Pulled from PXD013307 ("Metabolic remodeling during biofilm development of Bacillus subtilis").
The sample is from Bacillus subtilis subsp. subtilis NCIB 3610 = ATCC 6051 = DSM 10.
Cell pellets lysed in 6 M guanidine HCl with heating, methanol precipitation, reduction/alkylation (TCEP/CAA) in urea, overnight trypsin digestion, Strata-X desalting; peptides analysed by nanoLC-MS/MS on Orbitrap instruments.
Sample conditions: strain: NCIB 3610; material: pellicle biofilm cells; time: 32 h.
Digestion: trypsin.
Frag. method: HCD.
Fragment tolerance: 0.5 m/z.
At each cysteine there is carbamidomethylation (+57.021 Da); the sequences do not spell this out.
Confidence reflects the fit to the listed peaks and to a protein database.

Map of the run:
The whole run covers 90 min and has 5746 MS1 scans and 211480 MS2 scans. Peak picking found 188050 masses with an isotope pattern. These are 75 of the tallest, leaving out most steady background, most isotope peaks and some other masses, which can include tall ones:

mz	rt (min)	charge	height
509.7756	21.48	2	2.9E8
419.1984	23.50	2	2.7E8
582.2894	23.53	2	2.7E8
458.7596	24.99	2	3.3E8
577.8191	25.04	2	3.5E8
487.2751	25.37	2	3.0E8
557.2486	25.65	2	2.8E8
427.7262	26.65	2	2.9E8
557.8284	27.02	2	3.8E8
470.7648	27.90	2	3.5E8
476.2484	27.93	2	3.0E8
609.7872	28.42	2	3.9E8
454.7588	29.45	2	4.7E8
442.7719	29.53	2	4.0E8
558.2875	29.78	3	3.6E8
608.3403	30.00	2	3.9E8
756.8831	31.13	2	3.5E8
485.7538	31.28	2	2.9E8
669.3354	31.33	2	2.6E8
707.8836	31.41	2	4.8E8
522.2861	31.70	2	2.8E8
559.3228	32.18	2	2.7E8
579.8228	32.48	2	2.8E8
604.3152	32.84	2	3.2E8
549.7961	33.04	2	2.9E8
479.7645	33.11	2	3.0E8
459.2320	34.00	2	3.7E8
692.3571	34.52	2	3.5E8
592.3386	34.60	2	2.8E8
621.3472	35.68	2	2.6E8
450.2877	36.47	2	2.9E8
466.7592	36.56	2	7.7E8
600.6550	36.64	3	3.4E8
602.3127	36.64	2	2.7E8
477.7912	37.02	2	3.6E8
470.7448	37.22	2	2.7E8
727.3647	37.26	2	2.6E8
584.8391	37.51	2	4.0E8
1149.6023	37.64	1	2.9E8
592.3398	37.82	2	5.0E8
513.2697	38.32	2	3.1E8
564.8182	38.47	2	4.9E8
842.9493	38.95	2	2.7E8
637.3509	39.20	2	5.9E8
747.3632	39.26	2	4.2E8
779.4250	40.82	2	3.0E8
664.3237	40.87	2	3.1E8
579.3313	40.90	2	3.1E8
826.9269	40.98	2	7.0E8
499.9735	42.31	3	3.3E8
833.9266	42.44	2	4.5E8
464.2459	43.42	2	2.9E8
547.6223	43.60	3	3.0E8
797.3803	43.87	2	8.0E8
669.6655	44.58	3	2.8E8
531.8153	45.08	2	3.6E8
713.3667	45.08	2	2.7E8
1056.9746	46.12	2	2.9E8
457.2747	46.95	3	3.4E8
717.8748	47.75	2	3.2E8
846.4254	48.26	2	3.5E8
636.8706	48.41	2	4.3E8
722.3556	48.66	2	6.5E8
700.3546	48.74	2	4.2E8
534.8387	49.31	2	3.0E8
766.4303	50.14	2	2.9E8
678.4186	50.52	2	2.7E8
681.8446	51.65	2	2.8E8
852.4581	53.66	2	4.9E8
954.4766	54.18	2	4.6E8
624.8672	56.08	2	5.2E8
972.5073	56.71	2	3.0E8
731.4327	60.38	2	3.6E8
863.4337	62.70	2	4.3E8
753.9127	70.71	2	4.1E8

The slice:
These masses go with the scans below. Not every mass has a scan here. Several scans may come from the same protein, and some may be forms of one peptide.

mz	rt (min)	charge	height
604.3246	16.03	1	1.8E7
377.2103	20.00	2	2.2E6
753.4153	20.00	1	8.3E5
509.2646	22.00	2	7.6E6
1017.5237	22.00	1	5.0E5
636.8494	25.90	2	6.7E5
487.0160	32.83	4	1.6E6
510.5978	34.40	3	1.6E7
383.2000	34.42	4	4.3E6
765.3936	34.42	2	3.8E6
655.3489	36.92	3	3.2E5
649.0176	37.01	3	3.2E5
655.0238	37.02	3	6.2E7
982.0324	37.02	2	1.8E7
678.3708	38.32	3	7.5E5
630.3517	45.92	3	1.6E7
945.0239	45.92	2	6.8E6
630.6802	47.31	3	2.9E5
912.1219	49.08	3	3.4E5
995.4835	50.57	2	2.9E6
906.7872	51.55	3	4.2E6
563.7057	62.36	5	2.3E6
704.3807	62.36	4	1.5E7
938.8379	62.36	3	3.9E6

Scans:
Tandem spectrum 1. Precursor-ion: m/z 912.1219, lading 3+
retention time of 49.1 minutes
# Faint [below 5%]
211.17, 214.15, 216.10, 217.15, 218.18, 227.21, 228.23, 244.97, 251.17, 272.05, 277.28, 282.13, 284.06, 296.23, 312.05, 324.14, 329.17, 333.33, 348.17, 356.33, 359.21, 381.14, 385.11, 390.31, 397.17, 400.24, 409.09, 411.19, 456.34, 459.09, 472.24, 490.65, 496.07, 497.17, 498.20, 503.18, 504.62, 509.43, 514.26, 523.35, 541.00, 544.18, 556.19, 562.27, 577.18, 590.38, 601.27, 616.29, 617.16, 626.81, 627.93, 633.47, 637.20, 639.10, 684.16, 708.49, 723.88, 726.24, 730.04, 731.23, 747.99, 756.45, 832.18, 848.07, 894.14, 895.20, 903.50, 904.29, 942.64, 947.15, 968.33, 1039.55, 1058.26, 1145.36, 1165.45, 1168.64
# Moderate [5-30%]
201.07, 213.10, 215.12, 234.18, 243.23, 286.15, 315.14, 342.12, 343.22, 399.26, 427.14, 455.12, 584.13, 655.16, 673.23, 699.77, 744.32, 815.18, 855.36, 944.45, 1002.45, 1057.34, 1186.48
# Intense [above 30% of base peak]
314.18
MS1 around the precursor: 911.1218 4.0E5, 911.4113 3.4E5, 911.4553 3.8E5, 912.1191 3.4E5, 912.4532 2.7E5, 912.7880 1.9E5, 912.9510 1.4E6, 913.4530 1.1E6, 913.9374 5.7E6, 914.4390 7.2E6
Leading candidate: LMNIEKDDAIM[Oxidation]VGDNLNTDILGASR (0.99)
Protein: Phosphoserine phosphatase (serB, P94512)
Interpreted peaks:
m/z 217.15: a(2)
m/z 342.12: b(3)-NH3
m/z 359.21: b(3)
m/z 390.31: y(4)
m/z 503.18: y(5)
m/z 616.29: y(6)
m/z 673.23: y(13)++

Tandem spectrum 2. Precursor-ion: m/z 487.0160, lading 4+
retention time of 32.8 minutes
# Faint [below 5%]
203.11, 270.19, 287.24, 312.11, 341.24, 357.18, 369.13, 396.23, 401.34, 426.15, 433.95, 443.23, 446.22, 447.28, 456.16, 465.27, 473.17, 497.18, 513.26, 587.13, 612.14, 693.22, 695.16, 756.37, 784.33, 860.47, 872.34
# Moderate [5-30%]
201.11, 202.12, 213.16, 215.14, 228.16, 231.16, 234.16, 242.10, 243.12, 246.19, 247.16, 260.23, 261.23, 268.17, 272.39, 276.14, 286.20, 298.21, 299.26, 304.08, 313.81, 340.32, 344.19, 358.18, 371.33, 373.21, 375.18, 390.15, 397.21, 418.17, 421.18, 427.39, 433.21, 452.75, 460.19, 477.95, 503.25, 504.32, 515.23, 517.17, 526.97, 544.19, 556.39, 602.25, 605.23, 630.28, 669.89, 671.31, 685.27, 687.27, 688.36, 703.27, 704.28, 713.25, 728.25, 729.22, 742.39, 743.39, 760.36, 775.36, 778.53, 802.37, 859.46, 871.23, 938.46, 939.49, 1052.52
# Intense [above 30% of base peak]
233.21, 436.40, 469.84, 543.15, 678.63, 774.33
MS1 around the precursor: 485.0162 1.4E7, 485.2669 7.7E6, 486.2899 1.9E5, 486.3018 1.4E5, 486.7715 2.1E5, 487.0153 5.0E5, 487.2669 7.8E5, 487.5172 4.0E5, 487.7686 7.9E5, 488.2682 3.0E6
Leading candidate: FIET[Dehydrated]VGTYNPVAKPAEVK (0.45); FIETVGT[Dehydrated]YNPVAKPAEVK (0.40); none of these (0.15)
Protein: Small ribosomal subunit protein bS16 (rpsP, P21474)
Interpreted peaks for the leading candidate:
m/z 233.21: a(2)
m/z 243.12: b(2)-H2O
m/z 246.19: y(2)
m/z 272.39: y(5)++
m/z 313.81: y(9)+++
m/z 375.18: y(3)
m/z 390.15: b(3)
m/z 446.22: y(4)
m/z 469.84: y(9)++
m/z 473.17: b(4)
m/z 543.15: y(5)
m/z 544.19: y(5) 13C
m/z 602.25: b(11)++
m/z 671.31: y(6)
m/z 687.27: y(13)++
m/z 742.39: y(7)
m/z 743.39: y(7) 13C
m/z 938.46: y(9)
m/z 939.49: y(9) 13C
m/z 1052.52: y(10)

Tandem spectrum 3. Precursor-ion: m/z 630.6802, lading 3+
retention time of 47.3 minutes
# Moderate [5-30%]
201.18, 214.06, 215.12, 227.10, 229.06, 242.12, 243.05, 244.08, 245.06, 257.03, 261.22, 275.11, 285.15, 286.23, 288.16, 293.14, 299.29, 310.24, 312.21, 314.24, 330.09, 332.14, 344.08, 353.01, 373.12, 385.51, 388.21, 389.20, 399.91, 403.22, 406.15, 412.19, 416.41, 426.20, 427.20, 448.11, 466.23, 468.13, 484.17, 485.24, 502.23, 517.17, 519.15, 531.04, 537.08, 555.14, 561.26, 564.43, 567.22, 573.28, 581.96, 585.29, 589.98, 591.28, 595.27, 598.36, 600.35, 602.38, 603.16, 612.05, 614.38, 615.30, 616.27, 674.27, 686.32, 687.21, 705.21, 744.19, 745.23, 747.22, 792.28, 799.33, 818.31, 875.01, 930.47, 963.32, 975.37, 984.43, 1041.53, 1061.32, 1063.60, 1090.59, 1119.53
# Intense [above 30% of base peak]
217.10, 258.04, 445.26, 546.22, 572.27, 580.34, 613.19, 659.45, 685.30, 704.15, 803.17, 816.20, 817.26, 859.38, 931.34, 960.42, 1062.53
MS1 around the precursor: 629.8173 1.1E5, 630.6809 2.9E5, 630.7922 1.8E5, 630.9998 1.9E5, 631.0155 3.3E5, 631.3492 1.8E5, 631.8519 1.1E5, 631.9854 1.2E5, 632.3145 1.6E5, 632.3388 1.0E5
Leading candidate: GKYELLLLTN[Deamidated]GDPSLQK (0.90)
Protein: Phosphoserine phosphatase (serB, P94512)
Interpreted peaks:
m/z 258.04: y(2)-NH3
m/z 275.11: y(2)
m/z 332.14: b(3)-NH3
m/z 388.21: y(3)
m/z 572.27: y(5)
m/z 591.28: b(5)
m/z 602.38: b(11)++
m/z 859.38: y(8)
m/z 930.47: b(8)
m/z 960.42: y(9)

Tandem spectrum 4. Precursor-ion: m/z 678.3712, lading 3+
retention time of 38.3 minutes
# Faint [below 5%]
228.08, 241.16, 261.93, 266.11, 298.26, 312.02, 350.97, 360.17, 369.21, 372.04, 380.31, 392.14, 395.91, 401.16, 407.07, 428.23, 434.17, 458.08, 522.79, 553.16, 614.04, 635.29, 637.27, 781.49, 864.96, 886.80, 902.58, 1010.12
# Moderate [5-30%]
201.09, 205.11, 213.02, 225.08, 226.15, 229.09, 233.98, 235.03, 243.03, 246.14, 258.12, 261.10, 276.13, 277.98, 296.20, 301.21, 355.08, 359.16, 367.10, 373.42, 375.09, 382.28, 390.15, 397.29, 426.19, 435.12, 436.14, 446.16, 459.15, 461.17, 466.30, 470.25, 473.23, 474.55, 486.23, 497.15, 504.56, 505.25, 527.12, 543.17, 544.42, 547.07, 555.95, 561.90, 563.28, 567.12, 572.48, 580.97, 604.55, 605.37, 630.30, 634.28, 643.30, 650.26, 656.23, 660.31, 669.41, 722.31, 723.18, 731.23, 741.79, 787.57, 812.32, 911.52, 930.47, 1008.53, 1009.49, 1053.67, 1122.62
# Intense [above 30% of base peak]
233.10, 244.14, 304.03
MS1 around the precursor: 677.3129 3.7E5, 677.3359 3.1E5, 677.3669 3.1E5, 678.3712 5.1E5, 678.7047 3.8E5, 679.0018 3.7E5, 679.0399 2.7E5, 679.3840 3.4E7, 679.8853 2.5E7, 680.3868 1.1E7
Leading candidate: FIETVGTYNPVAK[Butyryl]PAEVK (0.80); none of these (0.20)
Protein: Small ribosomal subunit protein bS16 (rpsP, P21474), if the peptide is right
Interpreted peaks:
m/z 233.10: a(2)
m/z 246.14: y(2)
m/z 261.10: b(2)
m/z 375.09: y(3)
m/z 390.15: b(3)
m/z 428.23: y(4)-H2O
m/z 446.16: y(4)
m/z 473.23: b(4)-H2O
m/z 504.56: y(9)++ or b(9)-H2O++
m/z 543.17: y(5)
m/z 561.90: y(10)++ or b(10)++
m/z 643.30: y(11)++
m/z 722.31: y(13)++
m/z 1008.53: y(9)
m/z 1009.49: y(9) 13C
m/z 1122.62: y(10)

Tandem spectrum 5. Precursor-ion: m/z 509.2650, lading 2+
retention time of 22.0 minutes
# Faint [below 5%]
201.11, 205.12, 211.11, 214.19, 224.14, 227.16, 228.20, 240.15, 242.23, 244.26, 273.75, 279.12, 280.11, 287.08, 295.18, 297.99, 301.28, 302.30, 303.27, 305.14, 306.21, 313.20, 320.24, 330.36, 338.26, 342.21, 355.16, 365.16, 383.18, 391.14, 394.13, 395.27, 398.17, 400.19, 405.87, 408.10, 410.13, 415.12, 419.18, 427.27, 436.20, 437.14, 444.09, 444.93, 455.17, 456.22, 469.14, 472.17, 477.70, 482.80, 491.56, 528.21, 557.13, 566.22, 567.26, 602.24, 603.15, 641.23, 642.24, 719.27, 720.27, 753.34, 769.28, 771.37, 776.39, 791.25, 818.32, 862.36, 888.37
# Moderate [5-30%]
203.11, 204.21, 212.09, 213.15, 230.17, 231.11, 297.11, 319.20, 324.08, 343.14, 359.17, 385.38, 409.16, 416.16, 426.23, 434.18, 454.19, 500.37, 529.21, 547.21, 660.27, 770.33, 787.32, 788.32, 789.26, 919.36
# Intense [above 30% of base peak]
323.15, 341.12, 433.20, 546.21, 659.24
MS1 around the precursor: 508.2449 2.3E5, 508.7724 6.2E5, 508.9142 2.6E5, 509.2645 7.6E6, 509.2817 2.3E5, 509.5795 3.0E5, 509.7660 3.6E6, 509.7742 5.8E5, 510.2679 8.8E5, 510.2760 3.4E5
Leading candidate: ETQILNDGK (0.99)
Protein: Probable biofilm-surface layer protein B (bslB, P39632)
Interpreted peaks:
m/z 203.11: a(2)
m/z 204.21: y(2)
m/z 213.15: b(2)-H2O
m/z 319.20: y(3)
m/z 341.12: b(3)-H2O
m/z 359.17: b(3)
m/z 385.38: y(7)-H2O++
m/z 416.16: y(4)-NH3
m/z 433.20: y(4)
m/z 434.18: y(4) 13C
m/z 454.19: b(4)-H2O
m/z 472.17: b(4)
m/z 500.37: precursor-H2O++
m/z 546.21: y(5)
m/z 547.21: y(5) 13C
m/z 659.24: y(6)
m/z 660.27: y(6) 13C
m/z 770.33: y(7)-NH3
m/z 771.37: y(7)-NH3 13C
m/z 787.32: y(7)
m/z 788.32: y(7) 13C

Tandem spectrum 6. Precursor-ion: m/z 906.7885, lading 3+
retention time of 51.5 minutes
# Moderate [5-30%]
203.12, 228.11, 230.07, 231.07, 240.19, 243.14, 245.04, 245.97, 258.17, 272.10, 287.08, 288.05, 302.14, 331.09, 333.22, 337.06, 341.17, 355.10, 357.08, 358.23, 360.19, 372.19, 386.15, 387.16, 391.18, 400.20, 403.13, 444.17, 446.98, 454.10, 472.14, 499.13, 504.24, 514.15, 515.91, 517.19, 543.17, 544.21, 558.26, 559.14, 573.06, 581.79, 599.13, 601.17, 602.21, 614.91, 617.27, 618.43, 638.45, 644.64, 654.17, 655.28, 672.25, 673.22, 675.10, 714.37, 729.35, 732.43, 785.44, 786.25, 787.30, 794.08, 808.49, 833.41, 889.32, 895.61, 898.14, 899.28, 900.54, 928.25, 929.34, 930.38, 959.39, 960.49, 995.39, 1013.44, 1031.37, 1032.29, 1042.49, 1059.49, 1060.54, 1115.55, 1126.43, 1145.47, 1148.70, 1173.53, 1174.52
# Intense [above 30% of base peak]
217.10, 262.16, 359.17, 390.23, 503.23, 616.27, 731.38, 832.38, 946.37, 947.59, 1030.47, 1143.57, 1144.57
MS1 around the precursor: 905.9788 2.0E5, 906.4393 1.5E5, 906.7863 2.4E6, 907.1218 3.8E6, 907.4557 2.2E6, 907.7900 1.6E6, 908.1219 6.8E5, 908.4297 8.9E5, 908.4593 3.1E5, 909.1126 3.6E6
Against scan 1, the neutral mass is about 16.00 Da lighter. Recurring here: that scan's b(3), y(4), y(5) and y(6).
Leading candidate: LMNIEKDDAIMVGDNLNTDILGASR (0.99)
Protein: Phosphoserine phosphatase (serB, P94512)
Interpreted peaks:
m/z 217.10: a(2)
m/z 245.04: b(2)
m/z 262.16: y(2)
m/z 331.09: a(3)
m/z 333.22: y(3)
m/z 341.17: b(3)-H2O
m/z 359.17: b(3)
m/z 360.19: b(3) 13C
m/z 390.23: y(4)
m/z 391.18: y(4) 13C
m/z 444.17: a(4)
m/z 454.10: b(4)-H2O
m/z 472.14: b(4)
m/z 503.23: y(5)
m/z 504.24: y(5) 13C
m/z 515.91: b(9)++
m/z 601.17: b(5)
m/z 602.21: b(5) 13C
m/z 616.27: y(6)
m/z 617.27: y(6) 13C
m/z 729.35: b(6)
m/z 731.38: y(7)
m/z 732.43: y(7) 13C
m/z 832.38: y(8)
m/z 833.41: y(8) 13C
m/z 946.37: y(9)
m/z 959.39: b(8)
m/z 960.49: b(8) 13C
m/z 995.39: y(19)++
m/z 1013.44: b(9)-NH3
m/z 1030.47: b(9)
m/z 1031.37: b(9) 13C
m/z 1042.49: y(10)-NH3
m/z 1059.49: y(10)
m/z 1060.54: y(10) 13C
m/z 1126.43: b(10)-NH3
m/z 1143.57: b(10)
m/z 1144.57: b(10) 13C
m/z 1173.53: y(11)
m/z 1174.52: y(11) 13C

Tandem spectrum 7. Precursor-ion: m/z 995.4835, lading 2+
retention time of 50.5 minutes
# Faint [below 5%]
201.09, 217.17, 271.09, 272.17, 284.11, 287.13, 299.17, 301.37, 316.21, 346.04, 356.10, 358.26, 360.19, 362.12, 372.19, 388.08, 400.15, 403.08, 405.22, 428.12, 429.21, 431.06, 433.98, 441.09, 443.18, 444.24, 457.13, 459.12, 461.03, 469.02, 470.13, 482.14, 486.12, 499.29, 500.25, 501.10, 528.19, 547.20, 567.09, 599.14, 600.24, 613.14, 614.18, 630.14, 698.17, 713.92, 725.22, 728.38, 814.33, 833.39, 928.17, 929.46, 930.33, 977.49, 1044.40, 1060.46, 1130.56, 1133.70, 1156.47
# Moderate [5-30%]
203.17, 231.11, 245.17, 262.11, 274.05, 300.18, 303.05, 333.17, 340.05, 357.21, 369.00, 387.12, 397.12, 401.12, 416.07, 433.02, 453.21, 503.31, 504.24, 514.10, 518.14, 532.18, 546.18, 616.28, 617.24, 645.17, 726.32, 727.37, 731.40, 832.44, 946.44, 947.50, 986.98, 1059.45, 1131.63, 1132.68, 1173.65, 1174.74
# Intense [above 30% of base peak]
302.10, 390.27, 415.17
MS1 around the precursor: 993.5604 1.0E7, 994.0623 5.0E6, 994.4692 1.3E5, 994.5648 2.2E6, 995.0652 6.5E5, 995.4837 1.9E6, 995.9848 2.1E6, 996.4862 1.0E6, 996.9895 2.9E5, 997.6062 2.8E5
Relative to scan 6, this peptide measures about 728.39 Da lighter. Shared peaks include that scan's y(4), y(5), y(6), y(7), y(8), y(9), y(10) and y(11). Shifted by that mass: scan 6's b(8) to 231.11 (b(2) here), b(9) to 302.10 (b(3) here), b(10) to 415.17 (b(4) here).
Leading candidate: DDAIMVGDNLNTDILGASR (0.99)
Protein: Phosphoserine phosphatase (serB, P94512)
Interpreted peaks:
m/z 203.17: a(2)
m/z 231.11: b(2)
m/z 262.11: y(2)
m/z 274.05: a(3)
m/z 284.11: b(3)-H2O
m/z 302.10: b(3)
m/z 333.17: y(3)
m/z 372.19: y(4)-H2O
m/z 387.12: a(4)
m/z 390.27: y(4)
m/z 397.12: b(4)-H2O
m/z 415.17: b(4)
m/z 416.07: b(4) 13C
m/z 503.31: y(5)
m/z 504.24: y(5) 13C
m/z 528.19: b(5)-H2O
m/z 546.18: b(5)
m/z 547.20: b(5) 13C
m/z 616.28: y(6)
m/z 731.40: y(7)
m/z 832.44: y(8)
m/z 833.39: y(8) 13C
m/z 946.44: y(9)
m/z 947.50: y(9) 13C
m/z 1044.40: b(10)
m/z 1059.45: y(10)
m/z 1060.46: y(10) 13C
m/z 1173.65: y(11)
m/z 1174.74: y(11) 13C

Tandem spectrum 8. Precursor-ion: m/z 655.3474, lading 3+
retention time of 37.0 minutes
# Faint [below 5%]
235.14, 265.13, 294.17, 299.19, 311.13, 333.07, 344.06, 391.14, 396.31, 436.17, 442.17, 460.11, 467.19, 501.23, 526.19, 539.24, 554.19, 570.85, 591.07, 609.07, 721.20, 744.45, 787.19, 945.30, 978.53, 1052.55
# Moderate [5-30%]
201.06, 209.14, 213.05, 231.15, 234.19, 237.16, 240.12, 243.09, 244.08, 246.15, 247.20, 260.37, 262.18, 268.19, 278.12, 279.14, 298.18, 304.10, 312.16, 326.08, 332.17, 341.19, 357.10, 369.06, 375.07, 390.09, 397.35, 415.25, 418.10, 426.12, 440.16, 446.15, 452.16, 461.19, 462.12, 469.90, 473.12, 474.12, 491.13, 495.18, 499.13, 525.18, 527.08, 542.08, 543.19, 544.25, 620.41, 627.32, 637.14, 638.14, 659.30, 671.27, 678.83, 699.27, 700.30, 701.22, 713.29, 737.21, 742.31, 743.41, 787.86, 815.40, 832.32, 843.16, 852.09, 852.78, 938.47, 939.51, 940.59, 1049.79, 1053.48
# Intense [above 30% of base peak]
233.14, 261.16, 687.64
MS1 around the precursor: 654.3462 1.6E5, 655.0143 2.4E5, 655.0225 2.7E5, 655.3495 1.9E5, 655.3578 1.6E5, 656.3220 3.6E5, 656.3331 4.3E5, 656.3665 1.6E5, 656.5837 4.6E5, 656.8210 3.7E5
Leading candidate: FIETVGTYN[Deamidated]PVAKPAEVK (0.85); none of these (0.15)
Protein: Small ribosomal subunit protein bS16 (rpsP, P21474)
Interpreted peaks:
m/z 233.14: a(2)
m/z 243.09: b(2)-H2O
m/z 246.15: y(2)
m/z 261.16: b(2)
m/z 357.10: y(3)-H2O
m/z 375.07: y(3)
m/z 390.09: b(3)
m/z 446.15: y(4)
m/z 469.90: y(9)++
m/z 473.12: b(4)-H2O
m/z 491.13: b(4)
m/z 525.18: y(5)-H2O
m/z 527.08: y(10)++
m/z 543.19: y(5)
m/z 544.25: y(5) 13C
m/z 659.30: y(12)++
m/z 671.27: y(6)
m/z 687.64: y(13)++
m/z 737.21: y(14)++
m/z 742.31: y(7)
m/z 743.41: y(7) 13C
m/z 787.86: y(15)++
m/z 852.78: y(16)++
m/z 938.47: y(9)
m/z 1053.48: y(10)

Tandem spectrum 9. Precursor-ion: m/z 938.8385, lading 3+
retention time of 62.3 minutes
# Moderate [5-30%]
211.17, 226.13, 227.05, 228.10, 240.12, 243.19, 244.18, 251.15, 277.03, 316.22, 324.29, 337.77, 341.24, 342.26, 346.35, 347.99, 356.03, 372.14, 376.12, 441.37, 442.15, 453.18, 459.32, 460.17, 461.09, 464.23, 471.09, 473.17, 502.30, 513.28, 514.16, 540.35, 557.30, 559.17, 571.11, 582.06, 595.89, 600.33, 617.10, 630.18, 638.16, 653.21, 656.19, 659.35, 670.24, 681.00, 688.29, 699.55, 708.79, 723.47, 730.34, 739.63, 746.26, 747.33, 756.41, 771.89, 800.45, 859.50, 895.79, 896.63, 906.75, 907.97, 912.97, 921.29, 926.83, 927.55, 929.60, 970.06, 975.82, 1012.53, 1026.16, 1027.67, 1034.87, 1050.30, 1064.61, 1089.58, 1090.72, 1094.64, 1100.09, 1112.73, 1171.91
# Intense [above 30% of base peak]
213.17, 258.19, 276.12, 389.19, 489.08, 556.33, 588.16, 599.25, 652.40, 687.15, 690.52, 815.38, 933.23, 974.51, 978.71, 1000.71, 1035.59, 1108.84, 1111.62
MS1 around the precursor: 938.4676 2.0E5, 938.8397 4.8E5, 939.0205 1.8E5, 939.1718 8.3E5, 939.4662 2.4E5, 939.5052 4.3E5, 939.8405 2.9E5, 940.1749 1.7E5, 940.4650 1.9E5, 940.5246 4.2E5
Leading candidate: KNETDVKPDYIISSLHDLFPILEK (0.99)
Protein: Phosphoserine phosphatase (serB, P94512)
Interpreted peaks:
m/z 243.19: b(2)
m/z 276.12: y(2)
m/z 372.14: b(3)
m/z 389.19: y(3)
m/z 473.17: b(4)
m/z 502.30: y(4)
m/z 556.33: y(9)++
m/z 588.16: b(5)
m/z 595.89: b(10)++
m/z 599.25: y(5)
m/z 600.33: y(5) 13C
m/z 652.40: b(11)++
m/z 670.24: b(6)-NH3
m/z 687.15: b(6)
m/z 688.29: b(6) 13C
m/z 690.52: b(18)+++
m/z 708.79: b(12)++
m/z 746.26: y(6)
m/z 747.33: y(6) 13C
m/z 756.41: y(13)++
m/z 815.38: b(7)
m/z 859.50: y(7)
m/z 974.51: y(8)
m/z 978.71: b(17)++
m/z 1000.71: y(17)++
m/z 1064.61: y(18)++
m/z 1108.84: b(19)++
m/z 1111.62: y(9)
m/z 1112.73: y(9) 13C
m/z 1171.91: y(20)++

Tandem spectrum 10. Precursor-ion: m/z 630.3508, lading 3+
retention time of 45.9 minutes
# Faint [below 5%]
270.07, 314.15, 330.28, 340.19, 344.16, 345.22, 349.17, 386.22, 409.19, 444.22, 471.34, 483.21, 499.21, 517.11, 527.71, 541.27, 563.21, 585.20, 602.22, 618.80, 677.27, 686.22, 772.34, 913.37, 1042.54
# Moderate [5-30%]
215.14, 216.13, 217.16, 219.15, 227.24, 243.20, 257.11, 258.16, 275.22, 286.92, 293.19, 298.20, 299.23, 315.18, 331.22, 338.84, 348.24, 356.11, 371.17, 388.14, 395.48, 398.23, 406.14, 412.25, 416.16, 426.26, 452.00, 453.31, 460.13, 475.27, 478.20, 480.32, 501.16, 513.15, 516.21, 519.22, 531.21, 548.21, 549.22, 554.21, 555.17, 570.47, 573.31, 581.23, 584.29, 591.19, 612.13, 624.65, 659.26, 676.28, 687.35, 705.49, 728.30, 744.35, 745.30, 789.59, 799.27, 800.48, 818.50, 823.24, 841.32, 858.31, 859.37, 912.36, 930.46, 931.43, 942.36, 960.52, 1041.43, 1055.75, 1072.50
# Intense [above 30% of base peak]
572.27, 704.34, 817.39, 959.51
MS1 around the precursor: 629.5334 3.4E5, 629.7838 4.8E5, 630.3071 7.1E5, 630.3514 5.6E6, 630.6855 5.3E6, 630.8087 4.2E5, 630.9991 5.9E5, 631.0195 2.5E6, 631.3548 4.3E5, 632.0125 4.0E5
Compared with scan 3, the neutral mass is about 0.99 Da lighter. Shared peaks include that scan's b(5), b(8), y(2), y(3) and y(5).
Leading candidate: GKYELLLLTNGDPSLQK (0.99)
Protein: Phosphoserine phosphatase (serB, P94512)
Interpreted peaks:
m/z 257.11: y(2)-H2O
m/z 275.22: y(2)
m/z 371.17: y(3)-NH3
m/z 388.14: y(3)
m/z 460.13: b(4)-H2O
m/z 475.27: y(4)
m/z 478.20: b(4)
m/z 516.21: b(9)++
m/z 554.21: y(5)-H2O
m/z 572.27: y(5)
m/z 591.19: b(5)
m/z 624.65: precursor-H2O+++
m/z 659.26: b(12)++
m/z 687.35: y(6)
m/z 704.34: b(6)
m/z 705.49: b(6) 13C
m/z 744.35: y(7)
m/z 745.30: y(7) 13C
m/z 817.39: b(7)
m/z 818.50: b(7) 13C
m/z 858.31: y(8)
m/z 859.37: y(8) 13C
m/z 930.46: b(8)
m/z 931.43: b(8) 13C
m/z 942.36: y(9)-NH3
m/z 959.51: y(9)
m/z 960.52: y(9) 13C
m/z 1072.50: y(10)

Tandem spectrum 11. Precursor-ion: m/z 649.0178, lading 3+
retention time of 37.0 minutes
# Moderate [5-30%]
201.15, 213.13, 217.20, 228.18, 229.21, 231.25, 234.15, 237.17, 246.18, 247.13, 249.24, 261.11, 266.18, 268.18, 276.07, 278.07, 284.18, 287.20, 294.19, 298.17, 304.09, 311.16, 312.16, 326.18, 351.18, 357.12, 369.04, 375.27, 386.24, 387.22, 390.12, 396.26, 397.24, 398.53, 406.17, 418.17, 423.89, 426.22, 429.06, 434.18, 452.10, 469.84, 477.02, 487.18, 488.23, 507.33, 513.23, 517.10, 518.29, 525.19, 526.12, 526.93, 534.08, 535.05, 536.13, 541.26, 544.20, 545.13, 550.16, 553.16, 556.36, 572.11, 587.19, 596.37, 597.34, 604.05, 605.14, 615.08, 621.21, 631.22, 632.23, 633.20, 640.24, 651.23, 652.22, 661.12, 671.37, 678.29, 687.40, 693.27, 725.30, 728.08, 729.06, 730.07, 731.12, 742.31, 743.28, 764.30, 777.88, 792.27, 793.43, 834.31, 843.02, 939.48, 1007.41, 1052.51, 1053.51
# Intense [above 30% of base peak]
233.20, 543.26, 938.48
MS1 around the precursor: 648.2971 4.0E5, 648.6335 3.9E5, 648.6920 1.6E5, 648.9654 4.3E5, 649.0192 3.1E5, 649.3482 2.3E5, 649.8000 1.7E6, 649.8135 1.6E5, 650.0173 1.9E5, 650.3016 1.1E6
Against scan 8, this peptide measures about 18.99 Da lighter. The peaks in common include scan 8's y(2), y(3), y(5), y(6), y(7), y(9), y(9)++ and y(10)++. Moved by the same mass, divided by the ion's charge: that scan's y(13)++ to 678.29, y(14)++ to 728.08, y(16)++ to 843.02.
Leading candidate: FIETVGT[Dehydrated]YNPVAKPAEVK (0.55); FIET[Dehydrated]VGTYNPVAKPAEVK (0.25); none of these (0.20)
Protein: Small ribosomal subunit protein bS16 (rpsP, P21474), if the peptide is right
Interpreted peaks for the leading candidate:
m/z 233.20: a(2)
m/z 246.18: y(2)
m/z 261.11: b(2)
m/z 357.12: y(3)-H2O
m/z 375.27: y(3)
m/z 390.12: b(3)
m/z 469.84: y(9)++
m/z 526.93: y(10)++
m/z 543.26: y(5)
m/z 544.20: y(5) 13C
m/z 671.37: y(6)
m/z 678.29: y(13)++
m/z 728.08: y(14)++
m/z 742.31: y(7)
m/z 743.28: y(7) 13C
m/z 843.02: y(16)++
m/z 938.48: y(9)
m/z 939.48: y(9) 13C
m/z 1007.41: b(9)
m/z 1052.51: y(10)
m/z 1053.51: y(10) 13C

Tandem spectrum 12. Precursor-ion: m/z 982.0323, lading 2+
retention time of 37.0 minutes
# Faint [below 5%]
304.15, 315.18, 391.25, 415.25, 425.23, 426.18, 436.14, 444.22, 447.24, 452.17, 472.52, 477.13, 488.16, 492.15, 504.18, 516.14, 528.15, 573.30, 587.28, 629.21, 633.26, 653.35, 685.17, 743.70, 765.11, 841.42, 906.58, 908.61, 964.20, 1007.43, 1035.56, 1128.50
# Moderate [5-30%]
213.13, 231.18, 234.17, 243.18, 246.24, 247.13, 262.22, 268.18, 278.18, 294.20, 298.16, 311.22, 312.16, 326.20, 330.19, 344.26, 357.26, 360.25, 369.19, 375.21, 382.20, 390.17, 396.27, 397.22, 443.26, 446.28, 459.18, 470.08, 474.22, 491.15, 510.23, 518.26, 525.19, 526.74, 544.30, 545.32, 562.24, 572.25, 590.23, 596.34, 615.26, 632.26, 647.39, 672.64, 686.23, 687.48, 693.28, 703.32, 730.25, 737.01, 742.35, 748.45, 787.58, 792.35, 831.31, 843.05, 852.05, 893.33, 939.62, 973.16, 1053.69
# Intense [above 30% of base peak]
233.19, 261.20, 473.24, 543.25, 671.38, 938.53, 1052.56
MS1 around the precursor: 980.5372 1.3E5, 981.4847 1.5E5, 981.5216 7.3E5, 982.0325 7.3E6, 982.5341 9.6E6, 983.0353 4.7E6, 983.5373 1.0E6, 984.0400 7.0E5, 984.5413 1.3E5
Relative to scan 8, this peptide measures about 0.97 Da lighter. Recurring here: scan 8's y(4), y(5), y(6), y(7), y(9), y(13)++, y(14)++ and y(15)++.
Leading candidate: FIETVGTYNPVAKPAEVK (0.99)
Protein: Small ribosomal subunit protein bS16 (rpsP, P21474)
Interpreted peaks:
m/z 233.19: a(2)
m/z 243.18: b(2)-H2O
m/z 246.24: y(2)
m/z 261.20: b(2)
m/z 357.26: y(3)-H2O
m/z 375.21: y(3)
m/z 390.17: b(3)
m/z 391.25: b(3) 13C
m/z 446.28: y(4)
m/z 447.24: y(4) 13C
m/z 473.24: b(4)-H2O
m/z 491.15: b(4)
m/z 492.15: b(4) 13C
m/z 525.19: y(5)-H2O
m/z 543.25: y(5)
m/z 544.30: y(5) 13C
m/z 562.24: a(5)
m/z 572.25: b(5)-H2O
m/z 590.23: b(5)
m/z 629.21: b(6)-H2O
m/z 647.39: b(6)
m/z 653.35: y(6)-H2O
m/z 671.38: y(6)
m/z 687.48: y(13)++
m/z 730.25: b(7)-H2O
m/z 737.01: y(14)++
m/z 742.35: y(7)
m/z 748.45: b(7)
m/z 787.58: y(15)++
m/z 841.42: y(8)
m/z 843.05: y(16)-H2O++
m/z 852.05: y(16)++
m/z 893.33: b(8)-H2O
m/z 938.53: y(9)
m/z 939.62: y(9) 13C
m/z 973.16: precursor-H2O++
m/z 1007.43: b(9)-H2O
m/z 1035.56: y(10)-NH3
m/z 1052.56: y(10)
m/z 1053.69: y(10) 13C

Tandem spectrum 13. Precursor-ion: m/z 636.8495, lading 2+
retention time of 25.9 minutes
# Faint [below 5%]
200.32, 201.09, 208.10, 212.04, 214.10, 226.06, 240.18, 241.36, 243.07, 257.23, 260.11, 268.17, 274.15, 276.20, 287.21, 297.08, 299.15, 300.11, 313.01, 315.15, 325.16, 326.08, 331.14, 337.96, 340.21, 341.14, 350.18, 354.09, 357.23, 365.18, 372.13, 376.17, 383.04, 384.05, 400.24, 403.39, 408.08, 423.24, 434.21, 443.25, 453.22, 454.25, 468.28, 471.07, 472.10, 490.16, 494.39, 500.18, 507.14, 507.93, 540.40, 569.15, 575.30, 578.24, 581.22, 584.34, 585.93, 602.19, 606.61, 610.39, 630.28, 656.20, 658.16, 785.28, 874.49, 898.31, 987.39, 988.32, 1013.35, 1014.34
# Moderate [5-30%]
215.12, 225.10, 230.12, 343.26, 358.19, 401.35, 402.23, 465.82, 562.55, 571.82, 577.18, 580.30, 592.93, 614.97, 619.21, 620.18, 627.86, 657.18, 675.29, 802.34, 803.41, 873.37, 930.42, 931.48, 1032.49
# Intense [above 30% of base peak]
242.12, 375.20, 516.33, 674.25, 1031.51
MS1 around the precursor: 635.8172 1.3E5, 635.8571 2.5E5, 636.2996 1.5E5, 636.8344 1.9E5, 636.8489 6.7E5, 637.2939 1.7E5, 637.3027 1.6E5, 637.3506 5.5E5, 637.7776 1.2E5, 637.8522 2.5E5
Leading candidate: LQTGAKPSDTVR (0.99)
Protein: Small ribosomal subunit protein bS16 (rpsP, P21474)
Interpreted peaks:
m/z 214.10: a(2)
m/z 225.10: b(2)-NH3
m/z 242.12: b(2)
m/z 274.15: y(2)
m/z 315.15: a(3)
m/z 325.16: b(3)-H2O
m/z 343.26: b(3)
m/z 358.19: y(3)-NH3
m/z 372.13: a(4)
m/z 375.20: y(3)
m/z 376.17: y(3) 13C
m/z 400.24: b(4)
m/z 443.25: a(5)
m/z 453.22: b(5)-H2O
m/z 490.16: y(4)
m/z 516.33: y(10)++
m/z 577.18: y(5)
m/z 578.24: y(5) 13C
m/z 580.30: y(11)++
m/z 627.86: precursor-H2O++
m/z 674.25: y(6)
m/z 675.29: y(6) 13C
m/z 802.34: y(7)
m/z 803.41: y(7) 13C
m/z 873.37: y(8)
m/z 874.49: y(8) 13C
m/z 898.31: b(9)
m/z 930.42: y(9)
m/z 931.48: y(9) 13C
m/z 1031.51: y(10)
m/z 1032.49: y(10) 13C

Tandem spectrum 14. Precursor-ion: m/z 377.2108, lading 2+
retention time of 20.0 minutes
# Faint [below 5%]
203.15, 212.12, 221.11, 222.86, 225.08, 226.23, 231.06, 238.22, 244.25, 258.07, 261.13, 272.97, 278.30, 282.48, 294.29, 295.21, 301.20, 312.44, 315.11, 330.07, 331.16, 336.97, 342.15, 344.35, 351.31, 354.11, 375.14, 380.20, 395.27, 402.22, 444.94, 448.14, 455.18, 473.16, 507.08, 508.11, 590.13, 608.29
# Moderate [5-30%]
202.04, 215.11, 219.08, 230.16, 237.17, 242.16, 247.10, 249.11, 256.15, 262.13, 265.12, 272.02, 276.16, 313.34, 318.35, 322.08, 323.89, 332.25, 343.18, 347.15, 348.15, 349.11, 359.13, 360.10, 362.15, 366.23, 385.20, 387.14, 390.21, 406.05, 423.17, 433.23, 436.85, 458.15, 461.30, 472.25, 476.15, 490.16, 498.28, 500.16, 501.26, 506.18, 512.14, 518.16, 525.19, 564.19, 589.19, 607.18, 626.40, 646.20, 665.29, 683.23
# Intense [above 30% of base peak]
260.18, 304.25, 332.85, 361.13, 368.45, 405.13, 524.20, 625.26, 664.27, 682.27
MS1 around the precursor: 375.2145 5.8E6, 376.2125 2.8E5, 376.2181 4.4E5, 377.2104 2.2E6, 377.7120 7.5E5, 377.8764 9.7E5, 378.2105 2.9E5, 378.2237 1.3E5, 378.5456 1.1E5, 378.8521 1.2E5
Leading candidate: AGTYTIK (0.90)
Protein: Probable biofilm-surface layer protein B (bslB, P39632)
Interpreted peaks:
m/z 202.04: a(3)
m/z 212.12: b(3)-H2O
m/z 230.16: b(3)
m/z 260.18: y(2)
m/z 343.18: y(3)-H2O
m/z 361.13: y(3)
m/z 362.15: y(3) 13C
m/z 368.45: precursor-H2O++
m/z 476.15: b(5)-H2O
m/z 506.18: y(4)-H2O
m/z 507.08: y(4)-H2O 13C
m/z 524.20: y(4)
m/z 525.19: y(4) 13C
m/z 589.19: b(6)-H2O
m/z 607.18: b(6)
m/z 625.26: y(5)
m/z 626.40: y(5) 13C
m/z 682.27: y(6)
m/z 683.23: y(6) 13C

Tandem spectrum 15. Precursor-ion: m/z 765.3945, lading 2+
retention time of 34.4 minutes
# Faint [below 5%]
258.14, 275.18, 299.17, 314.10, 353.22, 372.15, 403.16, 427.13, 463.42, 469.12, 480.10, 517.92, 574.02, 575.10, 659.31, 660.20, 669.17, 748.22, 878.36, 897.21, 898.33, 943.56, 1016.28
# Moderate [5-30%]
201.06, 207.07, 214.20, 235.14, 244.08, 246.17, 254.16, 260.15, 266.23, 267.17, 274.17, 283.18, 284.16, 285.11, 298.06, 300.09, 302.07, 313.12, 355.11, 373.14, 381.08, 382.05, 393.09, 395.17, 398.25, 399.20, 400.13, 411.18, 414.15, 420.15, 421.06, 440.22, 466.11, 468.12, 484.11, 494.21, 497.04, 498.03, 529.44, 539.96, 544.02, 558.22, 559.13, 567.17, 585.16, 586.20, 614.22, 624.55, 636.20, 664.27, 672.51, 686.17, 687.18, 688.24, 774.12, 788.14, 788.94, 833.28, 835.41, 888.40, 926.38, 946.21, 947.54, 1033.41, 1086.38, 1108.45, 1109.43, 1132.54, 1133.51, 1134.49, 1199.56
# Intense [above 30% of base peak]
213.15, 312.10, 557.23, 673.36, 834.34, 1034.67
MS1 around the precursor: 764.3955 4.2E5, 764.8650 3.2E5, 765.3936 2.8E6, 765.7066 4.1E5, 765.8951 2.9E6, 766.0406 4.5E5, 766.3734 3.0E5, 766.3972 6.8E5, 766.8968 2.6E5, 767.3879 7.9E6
Leading candidate: GKPDVSIFEHCLK (0.99)
Protein: Phosphoserine phosphatase (serB, P94512)
Interpreted peaks:
m/z 260.15: y(2)
m/z 283.18: b(3)
m/z 381.08: b(4)-NH3
m/z 382.05: b(4)-NH3 13C
m/z 398.25: b(4)
m/z 403.16: y(3)-NH3
m/z 420.15: y(3)
m/z 421.06: y(3) 13C
m/z 480.10: b(5)-NH3
m/z 557.23: y(4)
m/z 567.17: b(6)-NH3
m/z 669.17: y(5)-NH3
m/z 686.17: y(5)
m/z 833.28: y(6)
m/z 1033.41: y(8)
m/z 1132.54: y(9)

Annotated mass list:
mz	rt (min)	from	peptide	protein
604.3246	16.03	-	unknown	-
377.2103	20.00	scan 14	AGTYTIK	bslB
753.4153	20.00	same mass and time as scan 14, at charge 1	AGTYTIK	bslB
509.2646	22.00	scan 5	ETQILNDGK	bslB
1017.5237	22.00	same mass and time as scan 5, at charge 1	ETQILNDGK	bslB
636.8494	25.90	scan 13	LQTGAKPSDTVR	rpsP
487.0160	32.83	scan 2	FIET[Dehydrated]VGTYNPVAKPAEVK (site uncertain)	rpsP
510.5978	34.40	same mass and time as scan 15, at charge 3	GKPDVSIFEHCLK	serB
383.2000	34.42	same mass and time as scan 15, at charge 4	GKPDVSIFEHCLK	serB
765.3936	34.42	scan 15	GKPDVSIFEHCLK	serB
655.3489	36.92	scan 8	FIETVGTYN[Deamidated]PVAKPAEVK	rpsP
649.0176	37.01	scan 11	FIETVGT[Dehydrated]YNPVAKPAEVK (uncertain)	rpsP, if the peptide is right
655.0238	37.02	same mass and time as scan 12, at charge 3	FIETVGTYNPVAKPAEVK	rpsP
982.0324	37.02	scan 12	FIETVGTYNPVAKPAEVK	rpsP
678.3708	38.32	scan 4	FIETVGTYNPVAK[Butyryl]PAEVK (uncertain)	rpsP, if the peptide is right
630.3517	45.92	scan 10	GKYELLLLTNGDPSLQK	serB
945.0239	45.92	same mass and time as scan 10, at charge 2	GKYELLLLTNGDPSLQK	serB
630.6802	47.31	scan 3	GKYELLLLTN[Deamidated]GDPSLQK	serB
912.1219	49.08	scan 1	LMNIEKDDAIM[Oxidation]VGDNLNTDILGASR	serB
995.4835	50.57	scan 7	DDAIMVGDNLNTDILGASR	serB
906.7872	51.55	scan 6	LMNIEKDDAIMVGDNLNTDILGASR	serB
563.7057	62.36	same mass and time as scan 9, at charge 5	KNETDVKPDYIISSLHDLFPILEK	serB
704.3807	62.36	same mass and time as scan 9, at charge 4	KNETDVKPDYIISSLHDLFPILEK	serB
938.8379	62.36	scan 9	KNETDVKPDYIISSLHDLFPILEK	serB

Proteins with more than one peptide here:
- Scans 1, 3, 6, 7, 9, 10 and 15: 5 peptides of Phosphoserine phosphatase (serB, P94512). These scans cover residues 145-161, 186-223 and 237-260 of its 260 residues.
- Scans 2, 8, 12 and 13: 2 peptides of Small ribosomal subunit protein bS16 (rpsP, P21474). These scans cover residues 33-50 and 60-71 of its 90 residues. Scans 4 and 11 may belong here too.
- Scans 5 and 14: 2 peptides of Probable biofilm-surface layer protein B (bslB, P39632). These scans cover residues 89-97 and 125-131 of its 154 residues.